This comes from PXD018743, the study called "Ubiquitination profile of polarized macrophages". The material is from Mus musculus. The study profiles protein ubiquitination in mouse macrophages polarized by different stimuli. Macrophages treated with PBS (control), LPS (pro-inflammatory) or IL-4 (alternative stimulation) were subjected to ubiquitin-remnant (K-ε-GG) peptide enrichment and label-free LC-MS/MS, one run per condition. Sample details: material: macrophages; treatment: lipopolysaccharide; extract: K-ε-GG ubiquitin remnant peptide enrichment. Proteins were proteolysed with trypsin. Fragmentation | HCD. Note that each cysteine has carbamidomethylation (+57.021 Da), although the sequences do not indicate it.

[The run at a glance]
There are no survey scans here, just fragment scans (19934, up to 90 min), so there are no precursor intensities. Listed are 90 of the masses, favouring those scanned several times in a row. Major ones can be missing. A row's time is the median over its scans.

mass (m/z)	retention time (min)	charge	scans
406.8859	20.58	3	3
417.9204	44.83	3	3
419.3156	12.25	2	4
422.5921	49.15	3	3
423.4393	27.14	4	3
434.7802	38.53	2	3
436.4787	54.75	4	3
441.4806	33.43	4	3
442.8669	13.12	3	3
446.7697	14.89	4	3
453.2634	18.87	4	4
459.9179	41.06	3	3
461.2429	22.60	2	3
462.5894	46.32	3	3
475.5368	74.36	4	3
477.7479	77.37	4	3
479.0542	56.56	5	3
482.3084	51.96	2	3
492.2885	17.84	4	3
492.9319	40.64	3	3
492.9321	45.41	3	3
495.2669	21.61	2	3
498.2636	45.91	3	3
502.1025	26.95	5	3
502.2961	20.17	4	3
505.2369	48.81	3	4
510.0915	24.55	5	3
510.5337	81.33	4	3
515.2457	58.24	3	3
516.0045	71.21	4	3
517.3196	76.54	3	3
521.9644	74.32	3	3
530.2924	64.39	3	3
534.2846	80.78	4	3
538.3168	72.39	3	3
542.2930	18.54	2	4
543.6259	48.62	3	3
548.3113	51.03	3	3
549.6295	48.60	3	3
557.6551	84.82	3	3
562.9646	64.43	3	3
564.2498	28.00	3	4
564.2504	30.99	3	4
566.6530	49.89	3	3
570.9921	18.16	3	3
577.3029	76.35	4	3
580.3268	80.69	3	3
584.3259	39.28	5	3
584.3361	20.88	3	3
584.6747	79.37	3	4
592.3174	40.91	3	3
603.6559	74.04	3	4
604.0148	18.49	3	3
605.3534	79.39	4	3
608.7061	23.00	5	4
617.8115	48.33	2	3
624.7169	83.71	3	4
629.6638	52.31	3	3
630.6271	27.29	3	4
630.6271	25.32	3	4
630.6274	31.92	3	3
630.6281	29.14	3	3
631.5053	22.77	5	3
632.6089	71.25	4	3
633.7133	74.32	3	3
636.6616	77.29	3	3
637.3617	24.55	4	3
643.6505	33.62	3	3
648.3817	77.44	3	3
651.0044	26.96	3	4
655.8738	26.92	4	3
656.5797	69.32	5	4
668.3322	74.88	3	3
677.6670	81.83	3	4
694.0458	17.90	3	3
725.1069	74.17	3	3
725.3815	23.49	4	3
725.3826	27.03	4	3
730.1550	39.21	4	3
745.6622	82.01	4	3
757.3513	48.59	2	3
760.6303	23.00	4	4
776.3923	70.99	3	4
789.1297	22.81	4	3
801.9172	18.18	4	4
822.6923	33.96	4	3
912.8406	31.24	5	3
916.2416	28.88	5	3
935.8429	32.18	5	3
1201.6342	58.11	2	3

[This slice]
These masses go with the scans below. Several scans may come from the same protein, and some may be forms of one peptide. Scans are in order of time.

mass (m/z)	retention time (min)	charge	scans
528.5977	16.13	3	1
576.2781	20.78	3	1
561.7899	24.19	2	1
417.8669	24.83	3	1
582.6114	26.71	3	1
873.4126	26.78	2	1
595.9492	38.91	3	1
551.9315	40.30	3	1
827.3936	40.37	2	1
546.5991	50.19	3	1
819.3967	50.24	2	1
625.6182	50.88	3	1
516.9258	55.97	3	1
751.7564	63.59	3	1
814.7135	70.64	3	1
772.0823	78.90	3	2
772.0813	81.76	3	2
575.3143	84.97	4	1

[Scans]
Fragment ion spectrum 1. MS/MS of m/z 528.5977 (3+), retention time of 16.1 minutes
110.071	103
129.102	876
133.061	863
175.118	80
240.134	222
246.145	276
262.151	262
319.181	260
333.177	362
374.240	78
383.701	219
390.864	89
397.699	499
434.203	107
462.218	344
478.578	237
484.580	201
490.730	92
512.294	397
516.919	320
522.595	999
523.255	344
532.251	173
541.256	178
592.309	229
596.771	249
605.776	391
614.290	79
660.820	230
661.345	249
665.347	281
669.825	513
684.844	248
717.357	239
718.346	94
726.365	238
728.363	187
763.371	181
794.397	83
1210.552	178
Labelled peaks:
- y1 +N, 133.06
- y2 +L, 246.15
- y3 +K, 374.24
- y6 +GTE, 661.35
- b4, 665.35
- b4^2+, 333.18
- b5 +E, 794.40
- b5^2+, 397.70
- b6^2+ +E, 462.22
- b7^2+ +G, 490.73
- b8^2+ +T, 541.26
- b9 +E, 1210.55
- b9^2+, 605.78
- b10^2+ +K, 669.83
- b11^2+ +L, 726.37
- b8-H2O^2+, 532.25
- b9-H2O^2+, 596.77
- b10-H2O^2+, 660.82
- b11-H2O^2+, 717.36
- precursor-H2O^3+, 522.60
- immonium H, 110.07
Proposed sequence: ERK(+114.04)HEEGTEKLN [0.99]
Source protein: Protein EVI2A (Evi2a, P20934)

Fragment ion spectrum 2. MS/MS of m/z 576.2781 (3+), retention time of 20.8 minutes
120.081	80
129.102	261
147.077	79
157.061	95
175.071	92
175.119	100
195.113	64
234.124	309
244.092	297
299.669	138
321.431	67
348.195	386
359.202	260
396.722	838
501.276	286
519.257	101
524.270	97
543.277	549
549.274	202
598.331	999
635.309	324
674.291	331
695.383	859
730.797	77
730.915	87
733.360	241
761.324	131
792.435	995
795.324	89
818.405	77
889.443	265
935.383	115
Labelled peaks:
- y1 +R, 175.12
- y4 +PQT, 501.28
- y5 +P, 598.33
- y5^2+, 299.67
- y6 +P, 695.38
- y6^2+, 348.20
- y7 +P, 792.44
- y7^2+, 396.72
- y12^2+, 733.36
- b2 +SS, 175.07
- b8, 935.38
- b2-H2O, 157.06
- b3-H2O, 244.09
- a2, 147.08
- internal PP, 195.11
- internal PSK(+114.04)SC, 674.29
Proposed sequence: SSSPSK(+114.04)SCPPPPQTR [0.99]
Source protein: Receptor-transporting protein 4 (Rtp4, Q9ER80)

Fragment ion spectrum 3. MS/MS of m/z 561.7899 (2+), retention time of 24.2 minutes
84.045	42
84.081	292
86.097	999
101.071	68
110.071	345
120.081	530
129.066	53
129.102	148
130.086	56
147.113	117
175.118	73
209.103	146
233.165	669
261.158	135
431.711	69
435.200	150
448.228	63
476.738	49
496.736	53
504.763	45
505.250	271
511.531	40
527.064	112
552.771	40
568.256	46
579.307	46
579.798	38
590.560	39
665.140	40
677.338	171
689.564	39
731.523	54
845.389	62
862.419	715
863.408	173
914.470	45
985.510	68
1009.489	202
Labelled peaks:
- y1 +K, 147.11
- y3 +CQ, 435.20
- y4 +K(+114.04), 677.34
- y6 +GQ, 862.42
- y6^2+, 431.71
- y7 +F, 1009.49
- y7^2+, 505.25
- b2 +IF, 261.16
- y1-H2O, 129.10
- y1-NH3, 130.09
- y6-NH3, 845.39
- y7-NH3^2+, 496.74
- a2, 233.17
- immonium Q-NH3, 84.05
- immonium K-NH3, 84.08
- immonium L/I, 86.10
- immonium Q, 101.07
- immonium F, 120.08
Proposed sequence: IFGQK(+114.04)CQK [0.80]; other [0.20]
Source protein: Receptor-transporting protein 4 (Rtp4, Q9ER80), if the peptide is right

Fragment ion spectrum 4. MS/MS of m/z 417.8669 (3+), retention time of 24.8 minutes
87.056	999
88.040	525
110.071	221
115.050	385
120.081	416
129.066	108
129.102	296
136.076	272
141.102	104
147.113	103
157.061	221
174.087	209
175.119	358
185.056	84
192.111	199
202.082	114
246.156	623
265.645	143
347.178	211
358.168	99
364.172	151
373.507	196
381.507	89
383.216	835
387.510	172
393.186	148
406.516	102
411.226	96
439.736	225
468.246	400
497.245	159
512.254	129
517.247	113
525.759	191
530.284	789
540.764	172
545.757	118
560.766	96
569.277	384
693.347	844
Labelled peaks:
- y1 +R, 175.12
- y2 +A, 246.16
- y3 +H, 383.22
- y3^2+, 192.11
- y4 +F, 530.28
- y4^2+, 265.65
- y5 +Y, 693.35
- y5^2+, 347.18
- y6^2+ +K(+114.04), 468.25
- y7^2+ +D, 525.76
- y8^2+ +S, 569.28
- b2 +NS, 202.08
- y7-NH3^2+, 517.25
- y8-NH3^2+, 560.77
- b2-NH3, 185.06
- a1, 87.06
- a2, 174.09
- immonium D, 88.04
- immonium H, 110.07
- immonium F, 120.08
- immonium Y, 136.08
Proposed sequence: NSDK(+114.04)YFHAR [0.99]
Source protein: Serum amyloid A-3 protein (Saa3, P04918) (or a close relative)

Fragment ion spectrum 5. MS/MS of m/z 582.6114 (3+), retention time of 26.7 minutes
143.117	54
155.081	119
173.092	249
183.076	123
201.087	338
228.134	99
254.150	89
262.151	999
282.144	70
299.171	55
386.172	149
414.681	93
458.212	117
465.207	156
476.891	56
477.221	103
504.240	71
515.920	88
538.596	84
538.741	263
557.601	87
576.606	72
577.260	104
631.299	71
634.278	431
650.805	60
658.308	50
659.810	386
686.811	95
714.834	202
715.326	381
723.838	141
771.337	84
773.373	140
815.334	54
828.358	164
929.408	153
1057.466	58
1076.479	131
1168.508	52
Labelled peaks:
- y2 +SR, 262.15
- y5 +AED, 577.26
- y6 +G, 634.28
- y7 +H, 771.34
- y7^2+, 386.17
- y8 +G, 828.36
- y8^2+, 414.68
- y9 +T, 929.41
- y9^2+, 465.21
- y10 +F, 1076.48
- y10^2+, 538.74
- y11^2+ +K(+114.04), 659.81
- y12^2+ +Q, 723.84
- y13^2+ +V, 773.37
- y13^3+, 515.92
- b2 +EA, 201.09
- y11-H2O^2+, 650.81
- y12-H2O^2+, 714.83
- y12-NH3^2+, 715.33
- b2-H2O, 183.08
- b3-H2O, 282.14
- a2, 173.09
- precursor-H2O^3+, 576.61
- internal VQ, 228.13
- internal AVQ, 299.17
Proposed sequence: EAVQK(+114.04)FTGHGAEDSR [0.99]
Source protein: Serum amyloid A-3 protein (Saa3, P04918)

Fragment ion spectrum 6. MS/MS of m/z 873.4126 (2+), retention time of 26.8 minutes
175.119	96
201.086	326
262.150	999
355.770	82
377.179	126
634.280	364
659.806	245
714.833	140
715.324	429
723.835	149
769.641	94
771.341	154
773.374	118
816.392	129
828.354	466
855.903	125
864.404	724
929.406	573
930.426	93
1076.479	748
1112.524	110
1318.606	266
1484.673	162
Same neutral mass as scan 5, at another charge and at about the same time. Shared peaks include scan 5's y6, y7, y8, y9, y10, y11^2+, y12^2+ and y13^2+.
Labelled peaks:
- y1 +R, 175.12
- y2 +S, 262.15
- y3 +D, 377.18
- y6 +GAE, 634.28
- y7 +H, 771.34
- y8 +G, 828.35
- y9 +T, 929.41
- y10 +F, 1076.48
- y11 +K(+114.04), 1318.61
- y11^2+, 659.81
- y12^2+ +Q, 723.84
- y13^2+ +V, 773.37
- b2 +EA, 201.09
- b13, 1484.67
- y12-H2O^2+, 714.83
- y12-NH3^2+, 715.32
- precursor-H2O^2+, 864.40
Proposed sequence: EAVQK(+114.04)FTGHGAEDSR [0.99]
Source protein: Serum amyloid A-3 protein (Saa3, P04918)

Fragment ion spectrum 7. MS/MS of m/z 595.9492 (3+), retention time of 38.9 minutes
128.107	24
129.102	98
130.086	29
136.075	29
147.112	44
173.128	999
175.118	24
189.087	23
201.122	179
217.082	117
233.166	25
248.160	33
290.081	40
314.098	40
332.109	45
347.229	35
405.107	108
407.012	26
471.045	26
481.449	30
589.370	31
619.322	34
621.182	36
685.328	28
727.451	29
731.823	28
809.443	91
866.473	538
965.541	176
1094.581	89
Labelled peaks:
- y1 +K, 147.11
- y2 +T, 248.16
- y3 +V, 347.23
- y4 +K(+114.04), 589.37
- y6 +GY, 809.44
- y7 +G, 866.47
- y8 +V, 965.54
- y9 +E, 1094.58
- y11^2+ +DC, 685.33
- b2 +SL, 201.12
- y1-H2O, 129.10
- y1-NH3, 130.09
- a2, 173.13
- internal SE-CO, 189.09
- internal SE, 217.08
- internal CE, 290.08
- internal SED-H2O, 314.10
- internal SED, 332.11
- internal EDC, 405.11
- immonium Y, 136.08
Proposed sequence: SLSEDCEVGGYK(+114.04)VTK [0.99]
Source protein: Cytochrome P450 4V2 (Cyp4v2, Q9DBW0)

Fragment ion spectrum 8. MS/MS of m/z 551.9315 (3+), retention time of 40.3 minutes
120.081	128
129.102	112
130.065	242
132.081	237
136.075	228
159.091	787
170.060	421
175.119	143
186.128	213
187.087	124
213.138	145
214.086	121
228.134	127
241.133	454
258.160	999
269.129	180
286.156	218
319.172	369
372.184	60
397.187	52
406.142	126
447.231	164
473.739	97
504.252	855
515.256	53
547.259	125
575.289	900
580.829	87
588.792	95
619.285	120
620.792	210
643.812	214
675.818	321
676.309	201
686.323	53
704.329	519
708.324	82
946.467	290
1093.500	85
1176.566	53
Labelled peaks:
- y1 +R, 175.12
- y3 +GS, 319.17
- y4 +Q, 447.23
- y5 +G, 504.25
- y6 +A, 575.29
- y7 +E, 704.33
- y8 +K(+114.04), 946.47
- y8^2+, 473.74
- y9 +M(+15.99), 1093.50
- y9^2+, 547.26
- y10^2+ +F, 620.79
- b2 +WV, 286.16
- b5 +QFM(+15.99), 708.32
- y7-H2O, 686.32
- y9-CH4SO^2+, 515.26
- y10-CH4SO^2+, 588.79
- y11-H2O^2+, 675.82
- y11-NH3^2+, 676.31
- b3-NH3, 397.19
- a2, 258.16
- internal VQ, 228.13
- immonium F, 120.08
- immonium W, 159.09
Proposed sequence: WVQFM(+15.99)K(+114.04)EAGQGSR [0.99]
Source protein: Serum amyloid A-3 protein (Saa3, P04918)

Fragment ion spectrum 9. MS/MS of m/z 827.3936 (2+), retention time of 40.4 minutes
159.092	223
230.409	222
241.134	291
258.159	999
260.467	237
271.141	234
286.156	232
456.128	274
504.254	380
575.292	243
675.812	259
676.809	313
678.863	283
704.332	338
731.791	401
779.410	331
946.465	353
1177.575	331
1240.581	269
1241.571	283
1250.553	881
The same neutral mass as scan 8, at another charge and at about the same time. Recurring here: that scan's b2, y5, y6, y7 and y8.
Labelled peaks:
- y5, 504.25
- y6 +A, 575.29
- y7 +E, 704.33
- y8 +K(+114.04), 946.47
- y10 +FM(+15.99), 1240.58
- b2 +WV, 286.16
- y11-H2O^2+, 675.81
- a2, 258.16
- immonium W, 159.09
Proposed sequence: WVQFM(+15.99)K(+114.04)EAGQGSR [0.99]
Source protein: Serum amyloid A-3 protein (Saa3, P04918)

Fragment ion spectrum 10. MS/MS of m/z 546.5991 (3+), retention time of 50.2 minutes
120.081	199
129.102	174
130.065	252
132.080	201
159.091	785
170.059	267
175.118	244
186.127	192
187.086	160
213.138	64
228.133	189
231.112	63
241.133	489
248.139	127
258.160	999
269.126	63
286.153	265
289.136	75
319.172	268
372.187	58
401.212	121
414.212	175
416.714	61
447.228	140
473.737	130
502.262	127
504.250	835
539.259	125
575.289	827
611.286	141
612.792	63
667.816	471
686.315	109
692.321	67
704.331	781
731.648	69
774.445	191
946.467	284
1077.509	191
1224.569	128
Relative to scan 9, this peptide measures about 16.00 Da lighter. Recurring here: scan 9's b2, y5, y6, y7 and y8. Shifted by that mass: that scan's y10 to 1224.57.
Labelled peaks:
- y1 +R, 175.12
- y3 +GS, 319.17
- y4 +Q, 447.23
- y5 +G, 504.25
- y6 +A, 575.29
- y7 +E, 704.33
- y8 +K(+114.04), 946.47
- y8^2+, 473.74
- y9 +M, 1077.51
- y9^2+, 539.26
- y10 +F, 1224.57
- y10^2+, 612.79
- b2 +WV, 286.15
- b3 +Q, 414.21
- b5 +FM, 692.32
- y7-H2O, 686.32
- y11-H2O^2+, 667.82
- a2, 258.16
- internal VQ, 228.13
- internal K(+114.04)E, 372.19
- immonium F, 120.08
- immonium W, 159.09
Proposed sequence: WVQFMK(+114.04)EAGQGSR [0.99]
Source protein: Serum amyloid A-3 protein (Saa3, P04918)

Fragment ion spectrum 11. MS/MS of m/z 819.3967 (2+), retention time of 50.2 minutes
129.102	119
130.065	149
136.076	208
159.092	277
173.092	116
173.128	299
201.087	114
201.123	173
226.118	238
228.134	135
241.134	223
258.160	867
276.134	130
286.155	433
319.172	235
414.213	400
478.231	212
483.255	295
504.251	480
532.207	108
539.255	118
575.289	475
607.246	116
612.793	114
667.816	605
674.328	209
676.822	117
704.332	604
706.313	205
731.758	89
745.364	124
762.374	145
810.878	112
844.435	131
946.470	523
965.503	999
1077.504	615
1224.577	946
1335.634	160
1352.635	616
The same neutral mass as scan 10, at another charge and at about the same time. Recurring here: scan 10's y5, y6, y7, y8, y9, y9^2+, y10 and y10^2+.
Labelled peaks:
- y3 +GSR, 319.17
- y5 +GQ, 504.25
- y6 +A, 575.29
- y7 +E, 704.33
- y8 +K(+114.04), 946.47
- y9 +M, 1077.50
- y9^2+, 539.26
- y10 +F, 1224.58
- y10^2+, 612.79
- y11 +Q, 1352.64
- y11^2+, 676.82
- b2 +WV, 286.16
- b3 +Q, 414.21
- y11-H2O^2+, 667.82
- a2, 258.16
- precursor-NH3^2+, 810.88
- internal EA-CO, 173.09
- internal EA, 201.09
- internal VQ, 228.13
- internal QF, 276.13
- immonium W, 159.09
Proposed sequence: WVQFMK(+114.04)EAGQGSR [0.99]
Source protein: Serum amyloid A-3 protein (Saa3, P04918)

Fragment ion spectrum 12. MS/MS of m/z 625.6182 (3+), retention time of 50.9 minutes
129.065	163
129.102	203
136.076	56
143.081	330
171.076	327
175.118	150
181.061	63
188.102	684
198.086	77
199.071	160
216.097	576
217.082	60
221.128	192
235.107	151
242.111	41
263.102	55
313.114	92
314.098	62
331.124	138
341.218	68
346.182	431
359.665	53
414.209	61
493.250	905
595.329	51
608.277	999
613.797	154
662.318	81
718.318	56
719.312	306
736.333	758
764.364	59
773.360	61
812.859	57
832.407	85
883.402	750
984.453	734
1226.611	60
Labelled peaks:
- y1 +R, 175.12
- y3 +GN, 346.18
- y4 +F, 493.25
- y5 +D, 608.28
- y6 +Q, 736.33
- y7 +F, 883.40
- y8 +T, 984.45
- y9^2+ +K(+114.04), 613.80
- b2 +NT, 216.10
- b3 +D, 331.12
- y6-H2O, 718.32
- y6-NH3, 719.31
- y6-H2O^2+, 359.67
- b2-H2O, 198.09
- b2-NH3, 199.07
- b3-H2O, 313.11
- b3-NH3, 314.10
- a2, 188.10
- internal TD, 217.08
- internal DF-CO, 235.11
- internal DF, 263.10
- internal GNK(+114.04), 414.21
Proposed sequence: NTDFGNK(+114.04)TFQDFGNR [0.99]
Source protein: Receptor-transporting protein 4 (Rtp4, Q9ER80)

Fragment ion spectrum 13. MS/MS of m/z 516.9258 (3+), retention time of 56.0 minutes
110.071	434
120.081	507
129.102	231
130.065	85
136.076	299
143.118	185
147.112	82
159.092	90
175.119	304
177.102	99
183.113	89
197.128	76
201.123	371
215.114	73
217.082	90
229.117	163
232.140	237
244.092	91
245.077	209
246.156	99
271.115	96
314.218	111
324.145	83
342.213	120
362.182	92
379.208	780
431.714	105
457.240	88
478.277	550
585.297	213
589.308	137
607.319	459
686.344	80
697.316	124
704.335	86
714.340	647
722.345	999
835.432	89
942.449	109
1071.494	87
Labelled peaks:
- y1 +R, 175.12
- y2 +G, 232.14
- y3 +F, 379.21
- y4 +V, 478.28
- y5 +E, 607.32
- y6 +D, 722.35
- y7 +L, 835.43
- b2 +K(+114.04)V, 342.21
- b3 +D, 457.24
- b4 +Q, 585.30
- b5 +E, 714.34
- b7 +LD, 942.45
- b8 +E, 1071.49
- y2-NH3, 215.11
- y3-NH3, 362.18
- y5-H2O, 589.31
- y6-H2O, 704.34
- b5-NH3, 697.32
- a2, 314.22
- a5, 686.34
- internal LD-CO, 201.12
- internal DE-CO, 217.08
- internal LD, 229.12
- internal DQ, 244.09
- internal DE, 245.08
- immonium F, 120.08
Proposed sequence: K(+114.04)VDQELDEVFGR [0.99]
Source protein: Cytochrome P450 4V2 (Cyp4v2, Q9DBW0)

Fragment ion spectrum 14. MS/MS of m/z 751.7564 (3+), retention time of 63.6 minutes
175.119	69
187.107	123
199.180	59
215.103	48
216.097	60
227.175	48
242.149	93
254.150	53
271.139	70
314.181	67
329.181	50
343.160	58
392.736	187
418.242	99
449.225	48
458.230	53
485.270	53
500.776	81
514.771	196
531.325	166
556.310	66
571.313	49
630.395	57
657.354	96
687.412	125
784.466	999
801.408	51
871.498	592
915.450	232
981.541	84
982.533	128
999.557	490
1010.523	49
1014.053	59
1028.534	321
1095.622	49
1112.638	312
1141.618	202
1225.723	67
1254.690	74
Labelled peaks:
- y1 +R, 175.12
- y4 +TAA, 418.24
- y5 +L, 531.33
- y6 +V, 630.40
- y7 +G, 687.41
- y8 +P, 784.47
- y8^2+, 392.74
- y9 +S, 871.50
- y10 +Q, 999.56
- y11 +L, 1112.64
- y12 +L, 1225.72
- b2 +AK(+114.04), 314.18
- b4 +EL, 556.31
- b5 +T, 657.35
- b5^2+, 329.18
- b7 +GS, 801.41
- b8 +N, 915.45
- b8^2+, 458.23
- b9 +L, 1028.53
- b9^2+, 514.77
- b10 +L, 1141.62
- b10^2+, 571.31
- y10-H2O, 981.54
- y10-NH3, 982.53
- y11-NH3, 1095.62
- b8-H2O^2+, 449.23
- b9-H2O, 1010.52
- internal LL-CO, 199.18
- internal QS, 216.10
- internal LL, 227.18
- internal LQ, 242.15
- internal PGV, 254.15
- internal K(+114.04)EL, 485.27
Proposed sequence: AK(+114.04)ELTGSNLLLQSPGVLTAAR [0.99]
Source protein: Protein EVI2A (Evi2a, P20934)

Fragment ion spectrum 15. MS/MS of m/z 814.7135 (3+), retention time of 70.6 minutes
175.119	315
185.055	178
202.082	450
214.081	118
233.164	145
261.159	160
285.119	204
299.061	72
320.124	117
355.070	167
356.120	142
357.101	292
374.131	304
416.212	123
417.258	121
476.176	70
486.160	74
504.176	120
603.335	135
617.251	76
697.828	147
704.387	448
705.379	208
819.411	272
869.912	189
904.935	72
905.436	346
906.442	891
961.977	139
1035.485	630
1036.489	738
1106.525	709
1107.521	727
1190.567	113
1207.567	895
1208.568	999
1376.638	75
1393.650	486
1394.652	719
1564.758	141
Labelled peaks:
- y1 +R, 175.12
- y2 +K(+114.04), 417.26
- y3 +W, 603.34
- y4 +T, 704.39
- y5 +D, 819.41
- y6 +S, 906.44
- y7 +E, 1035.49
- y8 +A, 1106.53
- y9 +T, 1207.57
- y10 +W, 1393.65
- y15^2+, 904.94
- b2 +SN, 202.08
- b4 +GD, 374.13
- b2-NH3, 185.06
- b4-H2O, 356.12
- b4-NH3, 357.10
- b5-NH3, 504.18
- b6-NH3, 617.25
- internal FL-CO, 233.16
- internal FL, 261.16
- internal GDF, 320.12
- y7 iso1, 1036.49
- y8 iso1, 1107.52
- y9 iso1, 1208.57
- y10 iso1, 1394.65
Proposed sequence: SNGDFLASSGLWTAESDTWK(+114.04)R [0.99]
Source protein: Protein EVI2A (Evi2a, P20934)

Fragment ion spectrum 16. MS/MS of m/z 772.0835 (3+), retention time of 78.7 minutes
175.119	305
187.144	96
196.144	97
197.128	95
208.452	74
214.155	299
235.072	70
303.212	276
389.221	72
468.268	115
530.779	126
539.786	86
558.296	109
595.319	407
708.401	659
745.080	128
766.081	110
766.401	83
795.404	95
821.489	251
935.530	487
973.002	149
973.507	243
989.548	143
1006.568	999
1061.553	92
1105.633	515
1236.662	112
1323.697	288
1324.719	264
Labelled peaks:
- y1 +R, 175.12
- y2 +K, 303.21
- y4 +YE, 595.32
- y5 +L, 708.40
- y6 +L, 821.49
- y7 +N, 935.53
- y7^2+, 468.27
- y8 +A, 1006.57
- y9 +V, 1105.63
- y10 +M, 1236.66
- y11 +S, 1323.70
- y16^2+, 973.00
- b9^2+, 539.79
- y8-NH3, 989.55
- b8-H2O, 973.51
- b9-H2O^2+, 530.78
- b14-NH3^2+, 795.40
- a2, 214.16
- precursor-H2O^3+, 766.08
- precursor-NH3^3+, 766.40
- internal KPY, 389.22
Proposed sequence: QIKPYTLM(+15.99)SMVANLLYEKR [0.98]
Source protein: Proteasome subunit beta type-3 (Psmb3, Q9R1P1)

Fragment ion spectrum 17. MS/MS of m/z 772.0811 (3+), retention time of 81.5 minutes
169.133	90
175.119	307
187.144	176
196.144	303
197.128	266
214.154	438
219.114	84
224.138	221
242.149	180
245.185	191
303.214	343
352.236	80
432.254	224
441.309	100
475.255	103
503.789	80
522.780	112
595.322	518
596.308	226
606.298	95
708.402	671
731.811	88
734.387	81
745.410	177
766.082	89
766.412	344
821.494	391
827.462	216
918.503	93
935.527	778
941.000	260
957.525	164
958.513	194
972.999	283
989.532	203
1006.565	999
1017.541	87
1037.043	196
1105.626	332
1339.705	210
Same precursor as scan 16, but 3 min later. A modification may sit on another residue here, which would move the fragments between the two sites. Shared peaks include scan 16's y2, y4, y5, y6, y7, y8, y9 and y16^2+.
Labelled peaks:
- y1 +R, 175.12
- y2 +K, 303.21
- y3 +E, 432.25
- y4 +Y, 595.32
- y5 +L, 708.40
- y6 +L, 821.49
- y7 +N, 935.53
- y8 +A, 1006.57
- y8^2+, 503.79
- y9 +V, 1105.63
- y11 +SM(+15.99), 1339.71
- y16^2+, 973.00
- y17^2+ +K, 1037.04
- b2 +QI, 242.15
- y7-NH3, 918.50
- y8-NH3, 989.53
- y16-CH4SO^2+, 941.00
- b2-H2O, 224.14
- b3-H2O, 352.24
- b7-NH3, 827.46
- b8-H2O, 957.53
- b8-NH3, 958.51
- b9-H2O^2+, 522.78
- b10-H2O^2+, 596.31
- a2, 214.15
- precursor-H2O^3+, 766.08
- precursor-NH3^3+, 766.41
- internal PYTL, 475.26
- internal PYTLM, 606.30
Proposed sequence: QIKPYTLMSM(+15.99)VANLLYEKR [0.95]
Source protein: Proteasome subunit beta type-3 (Psmb3, Q9R1P1)

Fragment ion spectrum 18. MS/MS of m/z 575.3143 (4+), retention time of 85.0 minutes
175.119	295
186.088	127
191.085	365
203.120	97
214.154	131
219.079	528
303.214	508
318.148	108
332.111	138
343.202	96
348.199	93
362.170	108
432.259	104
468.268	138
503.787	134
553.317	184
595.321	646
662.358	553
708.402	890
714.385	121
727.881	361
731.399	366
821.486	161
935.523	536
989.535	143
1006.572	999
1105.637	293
Compared with scan 17, the neutral mass is about 15.99 Da lighter. Recurring here: scan 17's y3, y4, y5, y6, y7, y8, y8^2+ and y9.
Labelled peaks:
- y1 +R, 175.12
- y2 +K, 303.21
- y3 +E, 432.26
- y4 +Y, 595.32
- y5 +L, 708.40
- y6 +L, 821.49
- y7 +N, 935.52
- y7^2+, 468.27
- y8 +A, 1006.57
- y8^2+, 503.79
- y9 +V, 1105.64
- y9^2+, 553.32
- y11^2+ +SM, 662.36
- y12^2+ +M, 727.88
- b6, 731.40
- y8-NH3, 989.54
- b6-NH3, 714.39
- a2, 214.15
- internal AN, 186.09
- internal MS-CO, 191.09
- internal MS, 219.08
- internal SMV, 318.15
- internal PYT, 362.17
Proposed sequence: QIKPYTLMSMVANLLYEKR [0.99]
Source protein: Proteasome subunit beta type-3 (Psmb3, Q9R1P1)

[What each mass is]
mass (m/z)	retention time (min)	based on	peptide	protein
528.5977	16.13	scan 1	ERK(+114.04)HEEGTEKLN	Evi2a
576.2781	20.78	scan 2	SSSPSK(+114.04)SCPPPPQTR	Rtp4
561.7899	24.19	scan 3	IFGQK(+114.04)CQK (uncertain)	Rtp4, if the peptide is right
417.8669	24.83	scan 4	NSDK(+114.04)YFHAR	Saa3 (or a close relative)
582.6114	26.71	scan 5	EAVQK(+114.04)FTGHGAEDSR	Saa3
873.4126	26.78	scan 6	EAVQK(+114.04)FTGHGAEDSR	Saa3
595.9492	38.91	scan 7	SLSEDCEVGGYK(+114.04)VTK	Cyp4v2
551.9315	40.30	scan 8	WVQFM(+15.99)K(+114.04)EAGQGSR	Saa3
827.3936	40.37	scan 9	WVQFM(+15.99)K(+114.04)EAGQGSR	Saa3
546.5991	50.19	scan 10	WVQFMK(+114.04)EAGQGSR	Saa3
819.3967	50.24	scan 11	WVQFMK(+114.04)EAGQGSR	Saa3
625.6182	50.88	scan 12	NTDFGNK(+114.04)TFQDFGNR	Rtp4
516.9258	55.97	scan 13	K(+114.04)VDQELDEVFGR	Cyp4v2
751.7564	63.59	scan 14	AK(+114.04)ELTGSNLLLQSPGVLTAAR	Evi2a
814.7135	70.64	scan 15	SNGDFLASSGLWTAESDTWK(+114.04)R	Evi2a
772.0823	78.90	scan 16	QIKPYTLM(+15.99)SMVANLLYEKR	Psmb3
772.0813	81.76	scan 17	QIKPYTLMSM(+15.99)VANLLYEKR	Psmb3
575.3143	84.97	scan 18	QIKPYTLMSMVANLLYEKR	Psmb3

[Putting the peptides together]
- Scans 1, 14 and 15: 3 peptides of Protein EVI2A (Evi2a, P20934). These scans cover residues 170-223 of its 223 residues.
- Scans 2 and 12: 2 peptides of Receptor-transporting protein 4 (Rtp4, Q9ER80). These scans cover residues 186-215 of its 249 residues. Scan 3 may belong here too.
- Scans 4, 5, 6, 8, 9, 10 and 11: 3 peptides of Serum amyloid A-3 protein (Saa3, P04918). These scans cover residues 21-33, 49-57 and 81-95 of its 122 residues. 1 of the peptides could also come from a close relative.
- Scans 7 and 13: 2 peptides of Cytochrome P450 4V2 (Cyp4v2, Q9DBW0). These scans cover residues 354-365 and 401-415 of its 525 residues.